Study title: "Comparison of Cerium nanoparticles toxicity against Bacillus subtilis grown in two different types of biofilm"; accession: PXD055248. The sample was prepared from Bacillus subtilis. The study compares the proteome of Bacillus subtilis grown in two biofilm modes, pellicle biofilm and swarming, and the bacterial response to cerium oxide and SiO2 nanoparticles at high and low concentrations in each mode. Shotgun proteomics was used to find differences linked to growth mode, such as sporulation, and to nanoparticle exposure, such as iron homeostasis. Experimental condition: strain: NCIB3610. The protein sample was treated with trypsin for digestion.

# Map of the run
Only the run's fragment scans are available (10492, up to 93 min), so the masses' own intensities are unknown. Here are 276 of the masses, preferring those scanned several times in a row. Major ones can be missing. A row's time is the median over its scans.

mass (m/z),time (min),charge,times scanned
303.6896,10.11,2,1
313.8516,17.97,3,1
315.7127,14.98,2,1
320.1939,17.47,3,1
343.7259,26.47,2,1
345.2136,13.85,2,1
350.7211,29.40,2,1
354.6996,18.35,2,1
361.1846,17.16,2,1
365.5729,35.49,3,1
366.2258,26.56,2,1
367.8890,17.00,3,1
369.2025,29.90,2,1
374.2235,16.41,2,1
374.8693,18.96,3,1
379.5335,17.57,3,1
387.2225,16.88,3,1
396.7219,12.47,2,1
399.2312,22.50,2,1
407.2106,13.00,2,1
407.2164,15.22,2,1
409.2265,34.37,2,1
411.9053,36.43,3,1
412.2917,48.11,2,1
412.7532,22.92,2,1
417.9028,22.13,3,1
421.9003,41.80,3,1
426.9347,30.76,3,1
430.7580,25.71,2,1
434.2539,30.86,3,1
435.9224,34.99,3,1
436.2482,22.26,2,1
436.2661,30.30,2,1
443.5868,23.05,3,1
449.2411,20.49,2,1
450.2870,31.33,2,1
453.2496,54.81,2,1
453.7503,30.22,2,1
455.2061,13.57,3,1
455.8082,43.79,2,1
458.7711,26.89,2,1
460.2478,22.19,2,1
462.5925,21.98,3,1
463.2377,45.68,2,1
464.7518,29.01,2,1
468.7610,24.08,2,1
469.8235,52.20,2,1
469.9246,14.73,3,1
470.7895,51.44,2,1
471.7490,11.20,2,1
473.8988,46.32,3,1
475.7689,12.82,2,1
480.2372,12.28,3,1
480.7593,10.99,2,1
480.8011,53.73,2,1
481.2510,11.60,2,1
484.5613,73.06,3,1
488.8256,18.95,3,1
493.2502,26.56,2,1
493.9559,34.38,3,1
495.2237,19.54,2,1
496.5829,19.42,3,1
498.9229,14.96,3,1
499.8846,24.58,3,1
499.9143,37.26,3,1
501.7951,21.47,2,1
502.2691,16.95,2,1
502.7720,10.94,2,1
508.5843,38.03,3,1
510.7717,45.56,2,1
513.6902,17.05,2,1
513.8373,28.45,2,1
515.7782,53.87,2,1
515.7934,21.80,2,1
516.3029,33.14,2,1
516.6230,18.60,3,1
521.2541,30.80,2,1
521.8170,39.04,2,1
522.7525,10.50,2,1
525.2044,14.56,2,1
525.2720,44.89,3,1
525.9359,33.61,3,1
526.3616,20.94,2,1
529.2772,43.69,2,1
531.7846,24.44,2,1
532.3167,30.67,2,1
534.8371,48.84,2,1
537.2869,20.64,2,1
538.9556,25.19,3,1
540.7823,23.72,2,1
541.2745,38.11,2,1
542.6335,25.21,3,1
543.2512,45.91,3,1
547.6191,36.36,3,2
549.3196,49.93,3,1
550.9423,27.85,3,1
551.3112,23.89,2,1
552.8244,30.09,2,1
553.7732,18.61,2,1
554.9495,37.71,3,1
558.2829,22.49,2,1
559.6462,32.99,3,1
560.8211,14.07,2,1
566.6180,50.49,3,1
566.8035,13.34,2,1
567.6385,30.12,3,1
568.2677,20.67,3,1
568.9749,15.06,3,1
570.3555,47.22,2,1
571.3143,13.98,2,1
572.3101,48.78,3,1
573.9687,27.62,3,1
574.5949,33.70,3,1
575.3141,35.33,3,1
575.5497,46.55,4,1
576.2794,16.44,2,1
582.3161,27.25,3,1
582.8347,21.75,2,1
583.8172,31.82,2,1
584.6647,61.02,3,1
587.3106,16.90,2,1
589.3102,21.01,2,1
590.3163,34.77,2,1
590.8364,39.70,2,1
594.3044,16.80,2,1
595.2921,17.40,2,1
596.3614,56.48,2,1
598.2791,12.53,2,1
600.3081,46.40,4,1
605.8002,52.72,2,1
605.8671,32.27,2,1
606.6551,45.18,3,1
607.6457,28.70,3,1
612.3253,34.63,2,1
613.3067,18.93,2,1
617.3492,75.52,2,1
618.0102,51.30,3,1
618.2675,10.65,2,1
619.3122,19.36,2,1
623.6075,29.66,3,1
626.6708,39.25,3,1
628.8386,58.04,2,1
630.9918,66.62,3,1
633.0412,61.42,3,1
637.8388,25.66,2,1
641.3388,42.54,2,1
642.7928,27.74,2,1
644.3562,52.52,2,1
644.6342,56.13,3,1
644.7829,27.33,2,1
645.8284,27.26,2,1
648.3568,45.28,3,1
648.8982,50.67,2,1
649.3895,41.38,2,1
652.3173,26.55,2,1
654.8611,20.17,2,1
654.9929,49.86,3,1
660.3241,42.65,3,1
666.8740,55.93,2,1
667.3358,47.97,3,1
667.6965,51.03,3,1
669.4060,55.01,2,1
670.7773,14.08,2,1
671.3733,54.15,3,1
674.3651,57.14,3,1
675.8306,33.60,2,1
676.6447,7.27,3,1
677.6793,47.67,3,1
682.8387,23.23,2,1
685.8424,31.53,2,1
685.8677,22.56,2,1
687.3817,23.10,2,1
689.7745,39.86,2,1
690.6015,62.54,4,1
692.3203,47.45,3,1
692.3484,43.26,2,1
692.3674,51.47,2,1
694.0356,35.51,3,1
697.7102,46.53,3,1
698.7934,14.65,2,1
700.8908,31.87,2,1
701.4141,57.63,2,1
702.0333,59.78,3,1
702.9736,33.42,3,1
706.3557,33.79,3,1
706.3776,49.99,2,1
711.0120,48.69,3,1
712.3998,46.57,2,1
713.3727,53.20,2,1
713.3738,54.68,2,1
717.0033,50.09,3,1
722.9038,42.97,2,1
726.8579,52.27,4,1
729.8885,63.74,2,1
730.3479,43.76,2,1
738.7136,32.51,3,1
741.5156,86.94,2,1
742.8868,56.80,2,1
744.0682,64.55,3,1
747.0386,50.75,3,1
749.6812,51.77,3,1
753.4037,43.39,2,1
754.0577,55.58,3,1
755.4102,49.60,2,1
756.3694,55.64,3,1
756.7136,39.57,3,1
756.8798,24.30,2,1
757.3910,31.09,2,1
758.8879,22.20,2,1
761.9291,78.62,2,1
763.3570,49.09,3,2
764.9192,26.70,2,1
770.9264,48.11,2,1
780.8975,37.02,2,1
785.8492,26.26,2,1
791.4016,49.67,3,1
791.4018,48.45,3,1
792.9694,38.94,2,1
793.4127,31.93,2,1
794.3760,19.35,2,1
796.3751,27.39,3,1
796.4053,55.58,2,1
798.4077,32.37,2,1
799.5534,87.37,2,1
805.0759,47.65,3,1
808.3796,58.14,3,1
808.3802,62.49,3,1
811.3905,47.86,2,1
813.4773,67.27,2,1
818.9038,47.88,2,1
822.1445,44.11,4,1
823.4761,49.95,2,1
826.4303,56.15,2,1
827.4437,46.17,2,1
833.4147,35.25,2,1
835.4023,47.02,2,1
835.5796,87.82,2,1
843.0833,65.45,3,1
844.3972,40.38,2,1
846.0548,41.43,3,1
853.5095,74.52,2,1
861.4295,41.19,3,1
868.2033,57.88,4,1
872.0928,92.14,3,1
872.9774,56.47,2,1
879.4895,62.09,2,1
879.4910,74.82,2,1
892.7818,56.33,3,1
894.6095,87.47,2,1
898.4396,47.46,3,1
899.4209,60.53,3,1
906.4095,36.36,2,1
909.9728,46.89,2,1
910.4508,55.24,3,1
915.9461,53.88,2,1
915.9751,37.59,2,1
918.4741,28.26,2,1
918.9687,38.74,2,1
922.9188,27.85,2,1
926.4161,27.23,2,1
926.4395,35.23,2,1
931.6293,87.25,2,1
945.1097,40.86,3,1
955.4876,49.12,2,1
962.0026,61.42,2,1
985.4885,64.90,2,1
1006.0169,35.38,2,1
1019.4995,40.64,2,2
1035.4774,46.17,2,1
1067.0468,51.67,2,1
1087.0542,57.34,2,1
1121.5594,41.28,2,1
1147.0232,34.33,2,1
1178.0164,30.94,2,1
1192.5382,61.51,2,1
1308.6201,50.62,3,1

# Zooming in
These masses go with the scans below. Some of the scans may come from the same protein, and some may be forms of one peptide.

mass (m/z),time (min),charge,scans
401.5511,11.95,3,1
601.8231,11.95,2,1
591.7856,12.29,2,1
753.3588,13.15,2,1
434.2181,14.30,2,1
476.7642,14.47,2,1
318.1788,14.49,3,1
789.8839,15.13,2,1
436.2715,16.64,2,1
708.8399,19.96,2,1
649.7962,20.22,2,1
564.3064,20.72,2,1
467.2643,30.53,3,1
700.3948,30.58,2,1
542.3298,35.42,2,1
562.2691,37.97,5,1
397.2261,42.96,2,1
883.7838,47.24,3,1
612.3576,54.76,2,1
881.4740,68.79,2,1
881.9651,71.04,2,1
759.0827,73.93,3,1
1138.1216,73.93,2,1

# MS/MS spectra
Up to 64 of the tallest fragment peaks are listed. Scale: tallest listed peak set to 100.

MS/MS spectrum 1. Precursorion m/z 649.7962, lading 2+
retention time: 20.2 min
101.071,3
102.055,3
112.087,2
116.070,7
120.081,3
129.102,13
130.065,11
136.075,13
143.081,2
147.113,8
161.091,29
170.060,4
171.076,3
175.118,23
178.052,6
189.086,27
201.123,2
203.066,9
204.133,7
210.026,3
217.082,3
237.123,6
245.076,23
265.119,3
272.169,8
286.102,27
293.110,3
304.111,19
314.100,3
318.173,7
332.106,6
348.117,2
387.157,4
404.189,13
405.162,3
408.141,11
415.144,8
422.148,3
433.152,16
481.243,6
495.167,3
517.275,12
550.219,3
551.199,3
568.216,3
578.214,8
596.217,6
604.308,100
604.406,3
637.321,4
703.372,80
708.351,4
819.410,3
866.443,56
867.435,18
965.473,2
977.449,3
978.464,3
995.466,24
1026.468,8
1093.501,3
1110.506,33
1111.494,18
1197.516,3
Best hit: no peptide assigned

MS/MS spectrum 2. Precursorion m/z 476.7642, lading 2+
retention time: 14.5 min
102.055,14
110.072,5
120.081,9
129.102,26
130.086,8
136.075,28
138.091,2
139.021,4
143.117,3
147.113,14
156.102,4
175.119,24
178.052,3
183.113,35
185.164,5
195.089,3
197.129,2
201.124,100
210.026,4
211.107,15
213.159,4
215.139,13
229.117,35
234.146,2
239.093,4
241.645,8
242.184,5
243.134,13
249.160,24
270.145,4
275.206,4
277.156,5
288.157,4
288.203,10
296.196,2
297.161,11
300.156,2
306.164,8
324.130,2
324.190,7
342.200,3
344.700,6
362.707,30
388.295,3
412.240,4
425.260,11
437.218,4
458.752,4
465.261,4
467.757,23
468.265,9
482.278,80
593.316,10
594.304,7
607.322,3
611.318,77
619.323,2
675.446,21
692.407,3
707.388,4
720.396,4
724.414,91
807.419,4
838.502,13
Best hit: EVLEGHLR
ID confidence: firm
Matched peaks: a1+ = 102.055, imm. H = 110.072, y1+ = 175.119, int(VL-CO) = 185.164, a2+ = 201.124, b2-H2O+ = 211.107, int(VL) = 213.159, int(LE-CO) = 215.139, b2+ = 229.117, y4++ = 241.645, int(LE) = 243.134, y2+ = 288.203, y5-H2O++ = 297.161, int(LEG) = 300.156, y5++ = 306.164, int(EGH) = 324.130, b3-H2O+ = 324.190, b3+ = 342.200, y6++ = 362.707, y7++ = 412.240, y3+ = 425.260, y4-NH3+ = 465.261, parent-H2O++ = 467.757, y4+ = 482.278, y5-H2O+ = 593.316, y5-NH3+ = 594.304, y5+ = 611.318, y6-NH3+ = 707.388, y6+ = 724.414

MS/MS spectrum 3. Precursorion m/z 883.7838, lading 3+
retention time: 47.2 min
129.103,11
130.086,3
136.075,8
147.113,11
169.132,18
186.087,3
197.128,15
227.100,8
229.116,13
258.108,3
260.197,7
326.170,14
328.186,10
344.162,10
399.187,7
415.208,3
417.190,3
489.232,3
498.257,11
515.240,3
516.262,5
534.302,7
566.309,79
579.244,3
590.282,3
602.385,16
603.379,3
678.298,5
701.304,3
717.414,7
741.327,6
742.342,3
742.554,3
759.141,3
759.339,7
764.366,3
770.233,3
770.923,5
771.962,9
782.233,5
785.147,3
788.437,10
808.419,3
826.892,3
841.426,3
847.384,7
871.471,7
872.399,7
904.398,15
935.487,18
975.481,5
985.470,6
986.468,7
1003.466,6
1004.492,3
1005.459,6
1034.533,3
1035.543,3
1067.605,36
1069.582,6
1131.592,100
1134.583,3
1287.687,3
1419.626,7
Best hit: LDVSTPEVYTEQGVPVM[Oxidation]ADGTAIIK
ID confidence: firm
Matched peaks: y1-H2O+ = 129.103, y1-NH3+ = 130.086, imm. Y = 136.075, y1+ = 147.113, int(VP-CO) = 169.132, int(QG) = 186.087, int(VP) = 197.128, int(PE) = 227.100, b2+ = 229.116, int(EQ) = 258.108, y2+ = 260.197, int(PEV) = 326.170, b3+ = 328.186, int(PVM[Oxidation]) = 344.162, int(PEVY) = 489.232, b5-H2O+ = 498.257, b5+ = 516.262, y11++ = 566.309, int(PEVYT) = 590.282, y6+ = 602.385, y7+ = 717.414, y8+ = 788.437, b8+ = 841.426, y9+ = 935.487, b9-H2O+ = 986.468, b9+ = 1004.492, y11-CH4SO+ = 1067.605, y11+ = 1131.592, y13+ = 1287.687

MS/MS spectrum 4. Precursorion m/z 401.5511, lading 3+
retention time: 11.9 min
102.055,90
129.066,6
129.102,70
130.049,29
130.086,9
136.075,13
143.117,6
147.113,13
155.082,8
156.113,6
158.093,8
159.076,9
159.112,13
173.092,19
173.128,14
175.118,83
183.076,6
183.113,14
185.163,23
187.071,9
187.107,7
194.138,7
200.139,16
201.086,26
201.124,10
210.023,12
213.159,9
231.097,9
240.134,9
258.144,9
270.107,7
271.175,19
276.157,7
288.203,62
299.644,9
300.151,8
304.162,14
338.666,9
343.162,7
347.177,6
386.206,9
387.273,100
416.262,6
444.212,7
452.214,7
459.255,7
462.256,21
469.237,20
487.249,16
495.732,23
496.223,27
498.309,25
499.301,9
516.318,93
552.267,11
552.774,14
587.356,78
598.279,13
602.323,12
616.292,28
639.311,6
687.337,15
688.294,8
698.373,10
Best hit: AKGETEAEVIR
ID confidence: firm
Matched peaks: imm. E = 102.055, y1-NH3+ = 158.093, int(GE-CO) = 159.076, int(EA-CO) = 173.092, y1+ = 175.118, int(EA-H2O) = 183.076, b2-NH3+ = 183.113, int(VI-CO) = 185.163, int(GE) = 187.071, y3++ = 194.138, b2+ = 200.139, int(EA) = 201.086, int(VI) = 213.159, int(ET) = 231.097, b3-NH3+ = 240.134, y2-NH3+ = 271.175, y2+ = 288.203, b6-H2O++ = 299.644, b4+ = 386.206, y3+ = 387.273, a5+ = 459.255, b5-H2O+ = 469.237, b5+ = 487.249, y4-H2O+ = 498.309, y4+ = 516.318, y5+ = 587.356, b6-H2O+ = 598.279, b6+ = 616.292, b7+ = 687.337, y6-H2O+ = 698.373

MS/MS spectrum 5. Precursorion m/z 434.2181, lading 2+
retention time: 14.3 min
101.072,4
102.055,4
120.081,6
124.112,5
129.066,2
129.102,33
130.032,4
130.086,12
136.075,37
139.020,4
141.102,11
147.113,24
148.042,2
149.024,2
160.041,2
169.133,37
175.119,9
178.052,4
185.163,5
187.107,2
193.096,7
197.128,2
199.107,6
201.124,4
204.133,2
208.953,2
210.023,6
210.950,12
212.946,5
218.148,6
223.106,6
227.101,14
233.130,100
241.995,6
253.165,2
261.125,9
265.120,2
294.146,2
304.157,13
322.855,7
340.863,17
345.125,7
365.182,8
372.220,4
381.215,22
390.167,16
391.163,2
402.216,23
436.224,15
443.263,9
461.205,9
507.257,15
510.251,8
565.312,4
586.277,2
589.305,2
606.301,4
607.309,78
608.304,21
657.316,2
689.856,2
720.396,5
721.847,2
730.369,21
Best hit: M[Oxidation]LPEYAK
ID confidence: firm
Matched peaks: imm. E = 102.055, y1-H2O+ = 129.102, y1-NH3+ = 130.086, imm. Y = 136.075, y1+ = 147.113, b2-CH4SO+ = 197.128, int(PE-CO) = 199.107, y2-NH3+ = 201.124, y2+ = 218.148, int(PE) = 227.101, a2+ = 233.130, b2+ = 261.125, y5++ = 304.157, y3+ = 381.215, int(PEY) = 390.167, parent-CH4SO++ = 402.216, int(PEYA) = 461.205, y4+ = 510.251, y5-H2O+ = 589.305, y5+ = 607.309, y6+ = 720.396

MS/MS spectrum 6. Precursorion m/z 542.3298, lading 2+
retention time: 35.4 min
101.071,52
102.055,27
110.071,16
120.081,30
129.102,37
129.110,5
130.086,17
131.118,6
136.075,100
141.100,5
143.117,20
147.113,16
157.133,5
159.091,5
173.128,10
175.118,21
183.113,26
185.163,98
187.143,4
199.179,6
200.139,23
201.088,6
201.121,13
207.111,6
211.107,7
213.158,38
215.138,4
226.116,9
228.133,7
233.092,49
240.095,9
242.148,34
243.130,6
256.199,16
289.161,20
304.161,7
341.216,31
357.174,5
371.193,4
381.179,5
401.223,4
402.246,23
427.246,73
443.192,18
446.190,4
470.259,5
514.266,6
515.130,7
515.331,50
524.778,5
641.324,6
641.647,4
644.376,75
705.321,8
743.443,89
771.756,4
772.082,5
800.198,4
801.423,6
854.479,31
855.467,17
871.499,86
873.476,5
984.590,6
Best hit: VLQVELINR
ID confidence: firm
Matched peaks: imm. Q = 101.071, imm. E = 102.055, y1+ = 175.118, a2+ = 185.163, int(QV-CO) = 200.139, b2+ = 213.158, int(QV) = 228.133, int(LQ) = 242.148, y2+ = 289.161, b3+ = 341.216, int(QVE) = 357.174, y3+ = 402.246, y7-H2O++ = 427.246, int(LQVE) = 470.259, y4+ = 515.331, y5+ = 644.376, y6+ = 743.443, y7-NH3+ = 854.479, y7+ = 871.499, y8+ = 984.590

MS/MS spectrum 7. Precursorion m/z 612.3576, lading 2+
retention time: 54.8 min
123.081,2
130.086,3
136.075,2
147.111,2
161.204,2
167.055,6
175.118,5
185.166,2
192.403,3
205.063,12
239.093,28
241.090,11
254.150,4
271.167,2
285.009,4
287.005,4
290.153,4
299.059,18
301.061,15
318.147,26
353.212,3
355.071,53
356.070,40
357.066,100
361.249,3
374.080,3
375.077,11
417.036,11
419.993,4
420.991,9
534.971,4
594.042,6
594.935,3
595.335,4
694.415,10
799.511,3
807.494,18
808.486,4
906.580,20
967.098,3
Best hit: M[Oxidation]GLVIVSFTIK
ID confidence: firm
Matched peaks: y1-NH3+ = 130.086, y1+ = 147.111, b2+ = 205.063, b3-CH4SO+ = 254.150, a3+ = 290.153, b3+ = 318.147, y3+ = 361.249, y5+ = 595.335, y6+ = 694.415, y7+ = 807.494, y8+ = 906.580

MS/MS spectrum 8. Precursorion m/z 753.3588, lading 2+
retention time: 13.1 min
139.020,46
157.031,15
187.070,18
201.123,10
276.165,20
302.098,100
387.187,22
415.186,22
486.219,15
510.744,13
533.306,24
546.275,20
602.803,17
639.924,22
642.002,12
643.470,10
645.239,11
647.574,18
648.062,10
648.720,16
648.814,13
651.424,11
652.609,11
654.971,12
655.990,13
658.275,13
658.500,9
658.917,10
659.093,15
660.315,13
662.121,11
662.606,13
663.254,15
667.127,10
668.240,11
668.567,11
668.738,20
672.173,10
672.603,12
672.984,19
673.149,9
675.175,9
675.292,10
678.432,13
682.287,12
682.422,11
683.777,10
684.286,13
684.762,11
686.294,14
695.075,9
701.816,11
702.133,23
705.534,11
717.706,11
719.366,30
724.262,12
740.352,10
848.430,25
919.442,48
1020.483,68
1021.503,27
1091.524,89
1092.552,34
Best hit: DADIATAEADKETR
ID confidence: firm
Matched peaks: b2+ = 187.070, y2+ = 276.165, b3+ = 302.098, a4+ = 387.187, b4+ = 415.186, b5+ = 486.219, y9++ = 510.744, y4+ = 533.306, y10++ = 546.275, y11++ = 602.803, y12++ = 660.315, y6+ = 719.366, y8+ = 919.442, y9+ = 1020.483, y10+ = 1091.524

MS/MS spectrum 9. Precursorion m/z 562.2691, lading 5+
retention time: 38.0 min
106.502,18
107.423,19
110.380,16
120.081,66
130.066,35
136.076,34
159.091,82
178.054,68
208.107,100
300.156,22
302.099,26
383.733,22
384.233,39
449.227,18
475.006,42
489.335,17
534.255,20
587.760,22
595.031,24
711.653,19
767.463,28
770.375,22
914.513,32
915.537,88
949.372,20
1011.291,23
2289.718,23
Best hit: unknown

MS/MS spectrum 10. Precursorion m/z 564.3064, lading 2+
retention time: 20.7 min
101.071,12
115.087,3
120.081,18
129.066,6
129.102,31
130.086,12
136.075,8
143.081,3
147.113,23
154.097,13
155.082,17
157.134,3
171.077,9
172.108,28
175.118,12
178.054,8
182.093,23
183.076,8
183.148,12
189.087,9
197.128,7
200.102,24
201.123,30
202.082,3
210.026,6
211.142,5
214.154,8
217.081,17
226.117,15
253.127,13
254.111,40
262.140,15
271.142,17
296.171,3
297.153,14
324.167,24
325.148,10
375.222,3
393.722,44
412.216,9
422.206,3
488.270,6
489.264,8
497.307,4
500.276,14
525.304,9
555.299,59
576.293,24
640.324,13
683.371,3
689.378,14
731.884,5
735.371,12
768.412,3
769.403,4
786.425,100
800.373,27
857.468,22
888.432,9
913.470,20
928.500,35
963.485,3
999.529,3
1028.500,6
Best hit: QAAAPLSNIDK
ID confidence: firm
Matched peaks: a1+ = 101.071, int(AA-CO) = 115.087, y1-H2O+ = 129.102, y1-NH3+ = 130.086, int(AA) = 143.081, y1+ = 147.113, a2+ = 172.108, b2-H2O+ = 182.093, b2-NH3+ = 183.076, int(PL-CO) = 183.148, b2+ = 200.102, int(LS) = 201.123, int(SN) = 202.082, int(PL) = 211.142, b3-H2O+ = 253.127, b3-NH3+ = 254.111, y2+ = 262.140, b3+ = 271.142, b4-H2O+ = 324.167, b4-NH3+ = 325.148, y3+ = 375.222, y7++ = 393.722, int(PLSN) = 412.216, b5-NH3+ = 422.206, y4+ = 489.264, y10++ = 500.276, int(PLSNI) = 525.304, parent-H2O++ = 555.299, y5+ = 576.293, int(PLSNID) = 640.324, y6+ = 689.378, b8-H2O+ = 735.371, y7-H2O+ = 768.412, y7-NH3+ = 769.403, y7+ = 786.425, y8+ = 857.468, y9+ = 928.500, b10-H2O+ = 963.485, y10+ = 999.529

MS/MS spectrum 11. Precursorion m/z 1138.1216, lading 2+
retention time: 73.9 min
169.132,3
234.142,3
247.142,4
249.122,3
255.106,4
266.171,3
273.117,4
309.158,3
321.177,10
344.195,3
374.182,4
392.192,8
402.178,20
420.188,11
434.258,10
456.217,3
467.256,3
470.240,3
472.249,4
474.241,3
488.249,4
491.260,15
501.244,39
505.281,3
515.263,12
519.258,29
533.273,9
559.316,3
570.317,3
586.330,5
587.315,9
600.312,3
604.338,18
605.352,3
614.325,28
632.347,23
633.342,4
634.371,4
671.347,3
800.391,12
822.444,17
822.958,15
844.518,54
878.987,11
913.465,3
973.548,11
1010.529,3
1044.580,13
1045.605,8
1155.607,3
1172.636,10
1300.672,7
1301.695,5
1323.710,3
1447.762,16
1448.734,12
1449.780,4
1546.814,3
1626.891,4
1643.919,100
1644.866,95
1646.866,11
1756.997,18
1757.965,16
Best hit: GGGTFVLPVFQQAEPLSLLSSK
ID confidence: firm
Matched peaks: y2+ = 234.142, int(FV) = 247.142, int(TF) = 249.122, b4-H2O+ = 255.106, b4+ = 273.117, y3+ = 321.177, int(PVF) = 344.195, a5+ = 392.192, b5-H2O+ = 402.178, b5+ = 420.188, y4+ = 434.258, int(PVFQ) = 472.249, a6+ = 491.260, b6-H2O+ = 501.244, b6+ = 519.258, int(PVFQQ) = 600.312, a7+ = 604.338, b7-H2O+ = 614.325, b7+ = 632.347, y6+ = 634.371, int(PVFQQA) = 671.347, y15++ = 822.444, y8+ = 844.518, y16++ = 878.987, y9+ = 973.548, y10+ = 1044.580, y11-NH3+ = 1155.607, y11+ = 1172.636, y13+ = 1447.762, y14+ = 1546.814, y15-NH3+ = 1626.891, y15+ = 1643.919, y16+ = 1756.997

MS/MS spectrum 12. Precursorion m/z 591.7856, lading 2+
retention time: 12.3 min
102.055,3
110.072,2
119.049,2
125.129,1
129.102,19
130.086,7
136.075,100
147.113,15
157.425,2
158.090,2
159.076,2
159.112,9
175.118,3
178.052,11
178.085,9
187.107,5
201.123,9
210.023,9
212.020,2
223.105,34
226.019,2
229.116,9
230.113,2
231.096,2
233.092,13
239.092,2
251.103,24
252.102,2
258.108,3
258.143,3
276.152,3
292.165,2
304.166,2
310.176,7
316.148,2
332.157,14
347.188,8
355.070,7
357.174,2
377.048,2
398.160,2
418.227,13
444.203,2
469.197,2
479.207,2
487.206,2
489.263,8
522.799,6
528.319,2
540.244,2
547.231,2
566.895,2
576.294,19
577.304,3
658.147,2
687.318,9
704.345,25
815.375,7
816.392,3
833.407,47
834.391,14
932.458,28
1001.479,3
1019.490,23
Best hit: YSVEQSAAAEK
ID confidence: firm
Matched peaks: imm. E = 102.055, y1-H2O+ = 129.102, y1-NH3+ = 130.086, imm. Y = 136.075, y1+ = 147.113, int(SA) = 159.076, int(SV-CO) = 159.112, int(SV) = 187.107, int(VE-CO) = 201.123, a2+ = 223.105, int(VE) = 229.116, int(SAA) = 230.113, b2-H2O+ = 233.092, b2+ = 251.103, int(EQ) = 258.108, y2-H2O+ = 258.143, y2+ = 276.152, int(SVE) = 316.148, b3-H2O+ = 332.157, y3+ = 347.188, int(VEQ) = 357.174, y4+ = 418.227, int(SVEQ) = 444.203, b4+ = 479.207, y5+ = 489.263, y6+ = 576.294, y7-NH3+ = 687.318, y7+ = 704.345, y8-H2O+ = 815.375, y8+ = 833.407, y9+ = 932.458, y10-H2O+ = 1001.479, y10+ = 1019.490

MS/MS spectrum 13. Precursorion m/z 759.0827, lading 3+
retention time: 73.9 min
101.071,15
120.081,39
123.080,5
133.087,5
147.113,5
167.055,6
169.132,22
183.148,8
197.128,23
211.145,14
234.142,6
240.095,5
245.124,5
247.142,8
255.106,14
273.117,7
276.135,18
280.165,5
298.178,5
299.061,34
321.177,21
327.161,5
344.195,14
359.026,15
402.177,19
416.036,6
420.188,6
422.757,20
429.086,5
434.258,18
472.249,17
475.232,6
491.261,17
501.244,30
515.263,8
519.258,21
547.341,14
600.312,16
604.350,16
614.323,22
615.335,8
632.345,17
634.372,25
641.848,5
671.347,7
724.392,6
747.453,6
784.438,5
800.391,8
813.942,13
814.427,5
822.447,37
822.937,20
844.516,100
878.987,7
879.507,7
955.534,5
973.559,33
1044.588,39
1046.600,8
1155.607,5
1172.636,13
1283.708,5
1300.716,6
The same neutral mass as scan 11, in a different charge state and at about the same time. Shared peaks include that scan's y4+, y6+, y8+, y9+, y10+, y11+, y15++ and y16++.
Best hit: GGGTFVLPVFQQAEPLSLLSSK
ID confidence: firm
Matched peaks: imm. Q = 101.071, imm. F = 120.081, y1+ = 147.113, int(PV-CO) = 169.132, int(LP-CO) = 183.148, int(PV) = 197.128, int(LP) = 211.145, y2+ = 234.142, a4+ = 245.124, int(FV) = 247.142, b4-H2O+ = 255.106, b4+ = 273.117, int(FQ) = 276.135, y3+ = 321.177, int(PVF) = 344.195, b5-H2O+ = 402.177, b5+ = 420.188, y8++ = 422.757, y4+ = 434.258, a6+ = 491.261, b6-H2O+ = 501.244, b6+ = 519.258, y5+ = 547.341, int(PVFQQ) = 600.312, b7-H2O+ = 614.323, b7+ = 632.345, y6+ = 634.372, y12-H2O++ = 641.848, int(PVFQQA) = 671.347, y13++ = 724.392, y7+ = 747.453, y15-NH3++ = 813.942, y15++ = 822.447, y8+ = 844.516, y16++ = 878.987, y9-H2O+ = 955.534, y9+ = 973.559, y10+ = 1044.588, y11-NH3+ = 1155.607, y11+ = 1172.636, y12-NH3+ = 1283.708, y12+ = 1300.716

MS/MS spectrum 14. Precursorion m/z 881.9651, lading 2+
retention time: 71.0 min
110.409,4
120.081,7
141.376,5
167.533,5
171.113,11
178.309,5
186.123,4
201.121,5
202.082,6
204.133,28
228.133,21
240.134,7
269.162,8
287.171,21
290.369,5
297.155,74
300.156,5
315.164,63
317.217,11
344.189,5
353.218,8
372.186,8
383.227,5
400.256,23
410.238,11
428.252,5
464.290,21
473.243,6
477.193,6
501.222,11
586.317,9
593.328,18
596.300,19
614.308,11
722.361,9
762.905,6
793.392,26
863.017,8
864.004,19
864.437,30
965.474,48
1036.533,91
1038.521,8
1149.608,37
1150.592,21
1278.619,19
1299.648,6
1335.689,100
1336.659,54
Best hit: IGGSIGEIATAAEQ[Deamidated]FLGK
ID confidence: firm
Matched peaks: imm. F = 120.081, b2+ = 171.113, y2-H2O+ = 186.123, int(SI) = 201.121, int(GGS) = 202.082, y2+ = 204.133, b3+ = 228.133, a4+ = 287.171, b4-H2O+ = 297.155, int(IGE) = 300.156, b4+ = 315.164, y3+ = 317.217, a5+ = 400.256, b5-H2O+ = 410.238, b5+ = 428.252, y4+ = 464.290, int(AEQ[Deamidated]F) = 477.193, a7+ = 586.317, y5+ = 593.328, b7-H2O+ = 596.300, b7+ = 614.308, y6+ = 722.361, y8+ = 864.437, y10+ = 1036.533, y11+ = 1149.608, b14+ = 1299.648, y13+ = 1335.689

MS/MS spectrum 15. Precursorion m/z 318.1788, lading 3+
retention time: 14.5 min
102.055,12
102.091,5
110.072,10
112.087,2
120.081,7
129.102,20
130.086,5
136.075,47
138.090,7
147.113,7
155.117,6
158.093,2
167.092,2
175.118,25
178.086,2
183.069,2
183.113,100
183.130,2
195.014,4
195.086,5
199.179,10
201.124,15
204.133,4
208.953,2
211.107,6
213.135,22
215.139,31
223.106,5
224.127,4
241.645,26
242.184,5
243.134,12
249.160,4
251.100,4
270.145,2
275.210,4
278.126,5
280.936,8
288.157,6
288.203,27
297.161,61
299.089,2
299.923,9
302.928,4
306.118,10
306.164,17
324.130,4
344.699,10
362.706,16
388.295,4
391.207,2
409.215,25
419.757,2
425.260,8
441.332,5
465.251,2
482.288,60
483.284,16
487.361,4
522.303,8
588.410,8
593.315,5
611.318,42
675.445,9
The same neutral mass as scan 2, at another charge and at about the same time. The peaks in common include that scan's y1+, y2+, y3+, y4+, y4++, y5+, y5++ and y6++.
Best hit: EVLEGHLR
ID confidence: firm
Matched peaks: a1+ = 102.055, imm. H = 110.072, imm. R-NH3 = 112.087, y1-NH3+ = 158.093, int(GH-CO) = 167.092, y1+ = 175.118, int(GH) = 195.086, a2+ = 201.124, b2-H2O+ = 211.107, y3++ = 213.135, int(LE-CO) = 215.139, y4++ = 241.645, int(LE) = 243.134, y2+ = 288.203, y5-H2O++ = 297.161, int(EGH-H2O) = 306.118, y5++ = 306.164, int(EGH) = 324.130, y6++ = 362.706, y3+ = 425.260, y4-NH3+ = 465.251, y4+ = 482.288, y5-H2O+ = 593.315, y5+ = 611.318

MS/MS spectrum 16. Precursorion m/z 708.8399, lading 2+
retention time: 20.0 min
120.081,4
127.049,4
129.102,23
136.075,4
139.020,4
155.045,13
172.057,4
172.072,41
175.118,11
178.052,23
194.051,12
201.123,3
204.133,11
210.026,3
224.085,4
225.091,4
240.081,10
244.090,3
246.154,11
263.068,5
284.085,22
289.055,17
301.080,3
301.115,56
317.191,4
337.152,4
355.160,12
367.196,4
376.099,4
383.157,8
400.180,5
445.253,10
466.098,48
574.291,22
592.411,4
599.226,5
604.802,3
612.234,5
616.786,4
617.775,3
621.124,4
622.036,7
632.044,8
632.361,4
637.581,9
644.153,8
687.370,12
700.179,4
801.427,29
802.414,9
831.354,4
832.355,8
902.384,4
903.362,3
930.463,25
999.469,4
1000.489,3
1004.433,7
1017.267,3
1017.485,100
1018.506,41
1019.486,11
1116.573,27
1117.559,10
Best hit: no reliable match

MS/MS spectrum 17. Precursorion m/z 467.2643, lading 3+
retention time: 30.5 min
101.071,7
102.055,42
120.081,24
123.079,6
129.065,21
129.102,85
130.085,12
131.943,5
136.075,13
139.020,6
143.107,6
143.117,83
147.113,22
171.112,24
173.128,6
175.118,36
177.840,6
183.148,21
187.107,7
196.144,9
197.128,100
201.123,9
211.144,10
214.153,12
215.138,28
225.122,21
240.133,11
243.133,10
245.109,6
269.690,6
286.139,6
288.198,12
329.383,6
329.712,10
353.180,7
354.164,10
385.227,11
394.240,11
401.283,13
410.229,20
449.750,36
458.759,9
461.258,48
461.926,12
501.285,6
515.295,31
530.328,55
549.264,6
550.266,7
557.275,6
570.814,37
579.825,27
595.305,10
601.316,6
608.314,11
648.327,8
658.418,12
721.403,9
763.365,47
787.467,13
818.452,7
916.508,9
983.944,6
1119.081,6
Best hit: QIELEEKEILR
ID confidence: firm
Matched peaks: a1+ = 101.071, imm. E = 102.055, y1+ = 175.118, a2+ = 214.153, b2-NH3+ = 225.122, y2+ = 288.198, y5++ = 329.712, b3-H2O+ = 353.180, b3-NH3+ = 354.164, y6-H2O++ = 385.227, y6++ = 394.240, y3+ = 401.283, y7-H2O++ = 449.750, y7++ = 458.759, parent-H2O+++ = 461.258, y8++ = 515.295, y4+ = 530.328, y9-H2O++ = 570.814, y9++ = 579.825, b5-H2O+ = 595.305, y5+ = 658.418, y6+ = 787.467, y7+ = 916.508

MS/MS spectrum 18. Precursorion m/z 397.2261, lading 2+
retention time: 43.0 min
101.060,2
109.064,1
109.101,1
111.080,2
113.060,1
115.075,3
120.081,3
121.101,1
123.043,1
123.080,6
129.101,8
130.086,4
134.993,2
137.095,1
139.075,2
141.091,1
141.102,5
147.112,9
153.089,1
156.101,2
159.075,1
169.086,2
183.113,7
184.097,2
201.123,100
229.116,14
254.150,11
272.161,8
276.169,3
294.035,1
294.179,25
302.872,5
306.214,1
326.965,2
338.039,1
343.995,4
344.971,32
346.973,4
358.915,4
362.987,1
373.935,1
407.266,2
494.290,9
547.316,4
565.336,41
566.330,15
Best hit: DLASIFK
ID confidence: fair
Next best: DLAISFK - speculative
Matched peaks, taking the likeliest candidate: imm. F = 120.081, y1-H2O+ = 129.101, y1-NH3+ = 130.086, y1+ = 147.112, int(AS) = 159.075, a2+ = 201.123, b2+ = 229.116, a3+ = 272.161, y2-H2O+ = 276.169, y2+ = 294.179, y3+ = 407.266, y4+ = 494.290, y5-H2O+ = 547.316, y5+ = 565.336

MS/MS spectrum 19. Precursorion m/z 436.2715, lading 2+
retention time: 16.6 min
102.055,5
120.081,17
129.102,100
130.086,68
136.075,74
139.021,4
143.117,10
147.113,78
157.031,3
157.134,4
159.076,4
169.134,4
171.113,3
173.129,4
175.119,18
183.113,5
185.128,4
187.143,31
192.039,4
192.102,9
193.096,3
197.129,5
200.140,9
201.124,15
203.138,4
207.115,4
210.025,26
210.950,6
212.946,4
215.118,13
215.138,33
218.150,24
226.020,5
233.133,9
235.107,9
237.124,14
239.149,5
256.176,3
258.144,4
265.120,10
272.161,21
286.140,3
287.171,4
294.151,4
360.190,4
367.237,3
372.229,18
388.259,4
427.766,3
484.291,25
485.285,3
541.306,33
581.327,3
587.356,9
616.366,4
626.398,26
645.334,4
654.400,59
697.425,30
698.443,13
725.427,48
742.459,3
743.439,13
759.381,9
Best hit: VRIDGLAK
ID confidence: good
Matched peaks: y1-H2O+ = 129.102, y1-NH3+ = 130.086, y1+ = 147.113, y2-H2O+ = 200.140, y2-NH3+ = 201.124, y2+ = 218.150, b2-NH3+ = 239.149, b2+ = 256.176, int(IDG) = 286.140, y4+ = 388.259, parent-NH3++ = 427.766, b4+ = 484.291, b5+ = 541.306, y6+ = 616.366, a6+ = 626.398, b6+ = 654.400, b7+ = 725.427

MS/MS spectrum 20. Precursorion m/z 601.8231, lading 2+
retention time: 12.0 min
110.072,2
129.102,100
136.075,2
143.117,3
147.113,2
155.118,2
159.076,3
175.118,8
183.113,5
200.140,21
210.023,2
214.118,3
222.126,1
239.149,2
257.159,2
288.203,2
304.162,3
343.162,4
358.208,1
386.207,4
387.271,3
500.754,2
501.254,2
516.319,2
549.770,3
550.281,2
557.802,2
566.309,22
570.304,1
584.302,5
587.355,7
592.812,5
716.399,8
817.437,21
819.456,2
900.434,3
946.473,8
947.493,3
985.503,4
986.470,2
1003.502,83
The same neutral mass as scan 4, in a different charge state and at about the same time. Recurring here: that scan's b2+, b4+, y1+, y2+, y3+, y4+ and y5+.
Best hit: AKGETEAEVIR
ID confidence: firm
Matched peaks: y1+ = 175.118, b2-NH3+ = 183.113, b2+ = 200.140, b3-H2O+ = 239.149, b3+ = 257.159, y2+ = 288.203, a4+ = 358.208, b4+ = 386.207, y3+ = 387.271, y4+ = 516.319, y10-NH3++ = 557.802, y10++ = 566.309, y5+ = 587.355, parent-H2O++ = 592.812, y6+ = 716.399, y7+ = 817.437, y8+ = 946.473, y9-H2O+ = 985.503, y9-NH3+ = 986.470, y9+ = 1003.502

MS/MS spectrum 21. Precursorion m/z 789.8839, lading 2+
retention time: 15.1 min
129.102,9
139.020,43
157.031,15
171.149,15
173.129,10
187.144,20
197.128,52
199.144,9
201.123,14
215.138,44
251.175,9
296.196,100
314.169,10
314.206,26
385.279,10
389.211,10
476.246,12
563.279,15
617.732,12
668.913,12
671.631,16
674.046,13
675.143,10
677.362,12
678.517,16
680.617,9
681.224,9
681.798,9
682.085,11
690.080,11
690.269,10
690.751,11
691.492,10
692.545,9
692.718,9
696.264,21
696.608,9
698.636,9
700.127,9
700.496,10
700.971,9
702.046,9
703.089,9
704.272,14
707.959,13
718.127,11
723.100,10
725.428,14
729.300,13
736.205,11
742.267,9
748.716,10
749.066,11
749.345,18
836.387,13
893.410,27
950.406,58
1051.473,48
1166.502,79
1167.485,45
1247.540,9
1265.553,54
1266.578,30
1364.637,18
Best hit: ITVVDTGGSGESSGANK
ID confidence: firm
Matched peaks: y1-H2O+ = 129.102, int(VV-CO) = 171.149, int(TV-CO) = 173.129, a2+ = 187.144, b2-H2O+ = 197.128, int(VV) = 199.144, int(TV) = 201.123, b2+ = 215.138, b3-H2O+ = 296.196, int(VVD) = 314.169, b3+ = 314.206, y4+ = 389.211, y5+ = 476.246, y6+ = 563.279, y8+ = 749.345, y9+ = 836.387, y10+ = 893.410, y11+ = 950.406, y12+ = 1051.473, y13+ = 1166.502, y14-H2O+ = 1247.540, y14+ = 1265.553, y15+ = 1364.637

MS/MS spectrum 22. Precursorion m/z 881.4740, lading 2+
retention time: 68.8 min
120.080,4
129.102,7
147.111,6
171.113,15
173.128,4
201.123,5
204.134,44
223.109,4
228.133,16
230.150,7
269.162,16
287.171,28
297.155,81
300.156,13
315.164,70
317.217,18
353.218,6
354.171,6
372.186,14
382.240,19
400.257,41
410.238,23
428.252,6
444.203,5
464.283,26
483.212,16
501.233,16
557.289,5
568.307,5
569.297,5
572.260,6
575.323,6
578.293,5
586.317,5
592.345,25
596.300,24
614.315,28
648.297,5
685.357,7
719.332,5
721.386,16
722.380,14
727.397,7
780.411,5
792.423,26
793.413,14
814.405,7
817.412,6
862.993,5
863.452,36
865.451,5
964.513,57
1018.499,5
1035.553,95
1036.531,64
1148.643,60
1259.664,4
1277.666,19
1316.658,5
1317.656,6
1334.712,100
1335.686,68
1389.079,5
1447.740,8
Against scan 14, this peptide measures about 0.98 Da lighter. The peaks in common include scan 14's b2+, b3+, b4+, b5+, b7+, y2+, y3+ and y4+. Moved by the same mass: scan 14's y5+ to 592.345, y6+ to 721.386, y8+ to 863.452, y10+ to 1035.553, y11+ to 1148.643.
Best hit: IGGSIGEIATAAEQFLGK
ID confidence: firm
Matched peaks: imm. F = 120.080, y1-H2O+ = 129.102, y1+ = 147.111, b2+ = 171.113, int(SI-CO) = 173.128, int(SI) = 201.123, y2+ = 204.134, b3+ = 228.133, a4+ = 287.171, b4-H2O+ = 297.155, int(IGE) = 300.156, b4+ = 315.164, y3+ = 317.217, a5+ = 400.257, b5-H2O+ = 410.238, b5+ = 428.252, y4+ = 464.283, y5-NH3+ = 575.323, a7+ = 586.317, y5+ = 592.345, b7-H2O+ = 596.300, b7+ = 614.315, y6+ = 721.386, b8+ = 727.397, b9-H2O+ = 780.411, y7+ = 792.423, y8+ = 863.452, y9+ = 964.513, y10+ = 1035.553, y11+ = 1148.643, y12-H2O+ = 1259.664, y12+ = 1277.666, y13-NH3+ = 1317.656, y13+ = 1334.712

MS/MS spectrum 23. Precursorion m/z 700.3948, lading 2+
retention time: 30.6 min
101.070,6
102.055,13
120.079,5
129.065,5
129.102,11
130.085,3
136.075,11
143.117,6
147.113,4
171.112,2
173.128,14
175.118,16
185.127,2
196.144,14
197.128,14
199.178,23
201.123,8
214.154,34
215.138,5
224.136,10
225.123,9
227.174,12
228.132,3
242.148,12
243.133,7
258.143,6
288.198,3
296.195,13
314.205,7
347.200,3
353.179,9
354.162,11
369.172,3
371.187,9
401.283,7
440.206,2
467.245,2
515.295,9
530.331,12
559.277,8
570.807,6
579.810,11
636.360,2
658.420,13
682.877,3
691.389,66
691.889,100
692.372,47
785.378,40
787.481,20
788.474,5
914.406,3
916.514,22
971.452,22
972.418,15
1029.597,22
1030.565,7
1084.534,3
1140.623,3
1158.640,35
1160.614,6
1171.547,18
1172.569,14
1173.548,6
The same neutral mass as scan 17, at another charge and at about the same time. The peaks in common include that scan's y2+, y3+, y4+, y5+, y6+, y7+, y8++ and y9++.
Best hit: QIELEEKEILR
ID confidence: firm
Matched peaks: a1+ = 101.070, imm. E = 102.055, y1+ = 175.118, int(IL-CO) = 199.178, a2+ = 214.154, int(IE-CO) = 215.138, b2-H2O+ = 224.136, b2-NH3+ = 225.123, int(IL) = 227.174, b2+ = 242.148, int(IE) = 243.133, int(EK) = 258.143, y2+ = 288.198, b3-H2O+ = 353.179, b3-NH3+ = 354.162, b3+ = 371.187, y3+ = 401.283, b4-NH3+ = 467.245, y8++ = 515.295, y4+ = 530.331, y9-H2O++ = 570.807, y9++ = 579.810, y10++ = 636.360, y5+ = 658.420, parent-H2O++ = 691.389, parent-NH3++ = 691.889, y6+ = 787.481, y7+ = 916.514, y8+ = 1029.597, y9-H2O+ = 1140.623, y9+ = 1158.640

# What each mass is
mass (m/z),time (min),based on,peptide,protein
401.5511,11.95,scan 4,AKGETEAEVIR,floT
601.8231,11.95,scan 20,AKGETEAEVIR,floT
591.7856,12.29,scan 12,YSVEQSAAAEK,floT
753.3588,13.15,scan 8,DADIATAEADKETR,floT
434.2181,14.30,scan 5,M[Oxidation]LPEYAK,floT
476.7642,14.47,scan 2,EVLEGHLR,floT
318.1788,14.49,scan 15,EVLEGHLR,floT
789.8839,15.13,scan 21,ITVVDTGGSGESSGANK,floT
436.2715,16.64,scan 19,VRIDGLAK,floT
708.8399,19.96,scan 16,not assigned,-
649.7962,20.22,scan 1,not assigned,-
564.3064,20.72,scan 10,QAAAPLSNIDK,floT
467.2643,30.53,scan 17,QIELEEKEILR,floT
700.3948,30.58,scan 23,QIELEEKEILR,floT
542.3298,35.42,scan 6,VLQVELINR,yaaT
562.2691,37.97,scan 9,not assigned,-
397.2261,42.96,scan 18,DLASIFK (uncertain),"yaaT, if the peptide is right"
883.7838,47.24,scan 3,LDVSTPEVYTEQGVPVM[Oxidation]ADGTAIIK,floT
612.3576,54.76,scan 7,M[Oxidation]GLVIVSFTIK,floT
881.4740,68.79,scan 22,IGGSIGEIATAAEQFLGK,floT
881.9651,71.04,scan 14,IGGSIGEIATAAEQ[Deamidated]FLGK,floT
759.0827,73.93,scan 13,GGGTFVLPVFQQAEPLSLLSSK,floT
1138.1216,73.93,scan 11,GGGTFVLPVFQQAEPLSLLSSK,floT

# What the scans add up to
- Scans 2, 3, 4, 5, 7, 8, 10, 11, 12, 13, 14, 15, 17, 19, 20, 21, 22 and 23: 13 peptides of Flotillin-like protein FloT (floT, O32076). These scans cover residues 62-126, 137-144, 177-187, 210-223, 299-309, 327-337, 362-369, 375-385 and 417-451 of its 509 residues.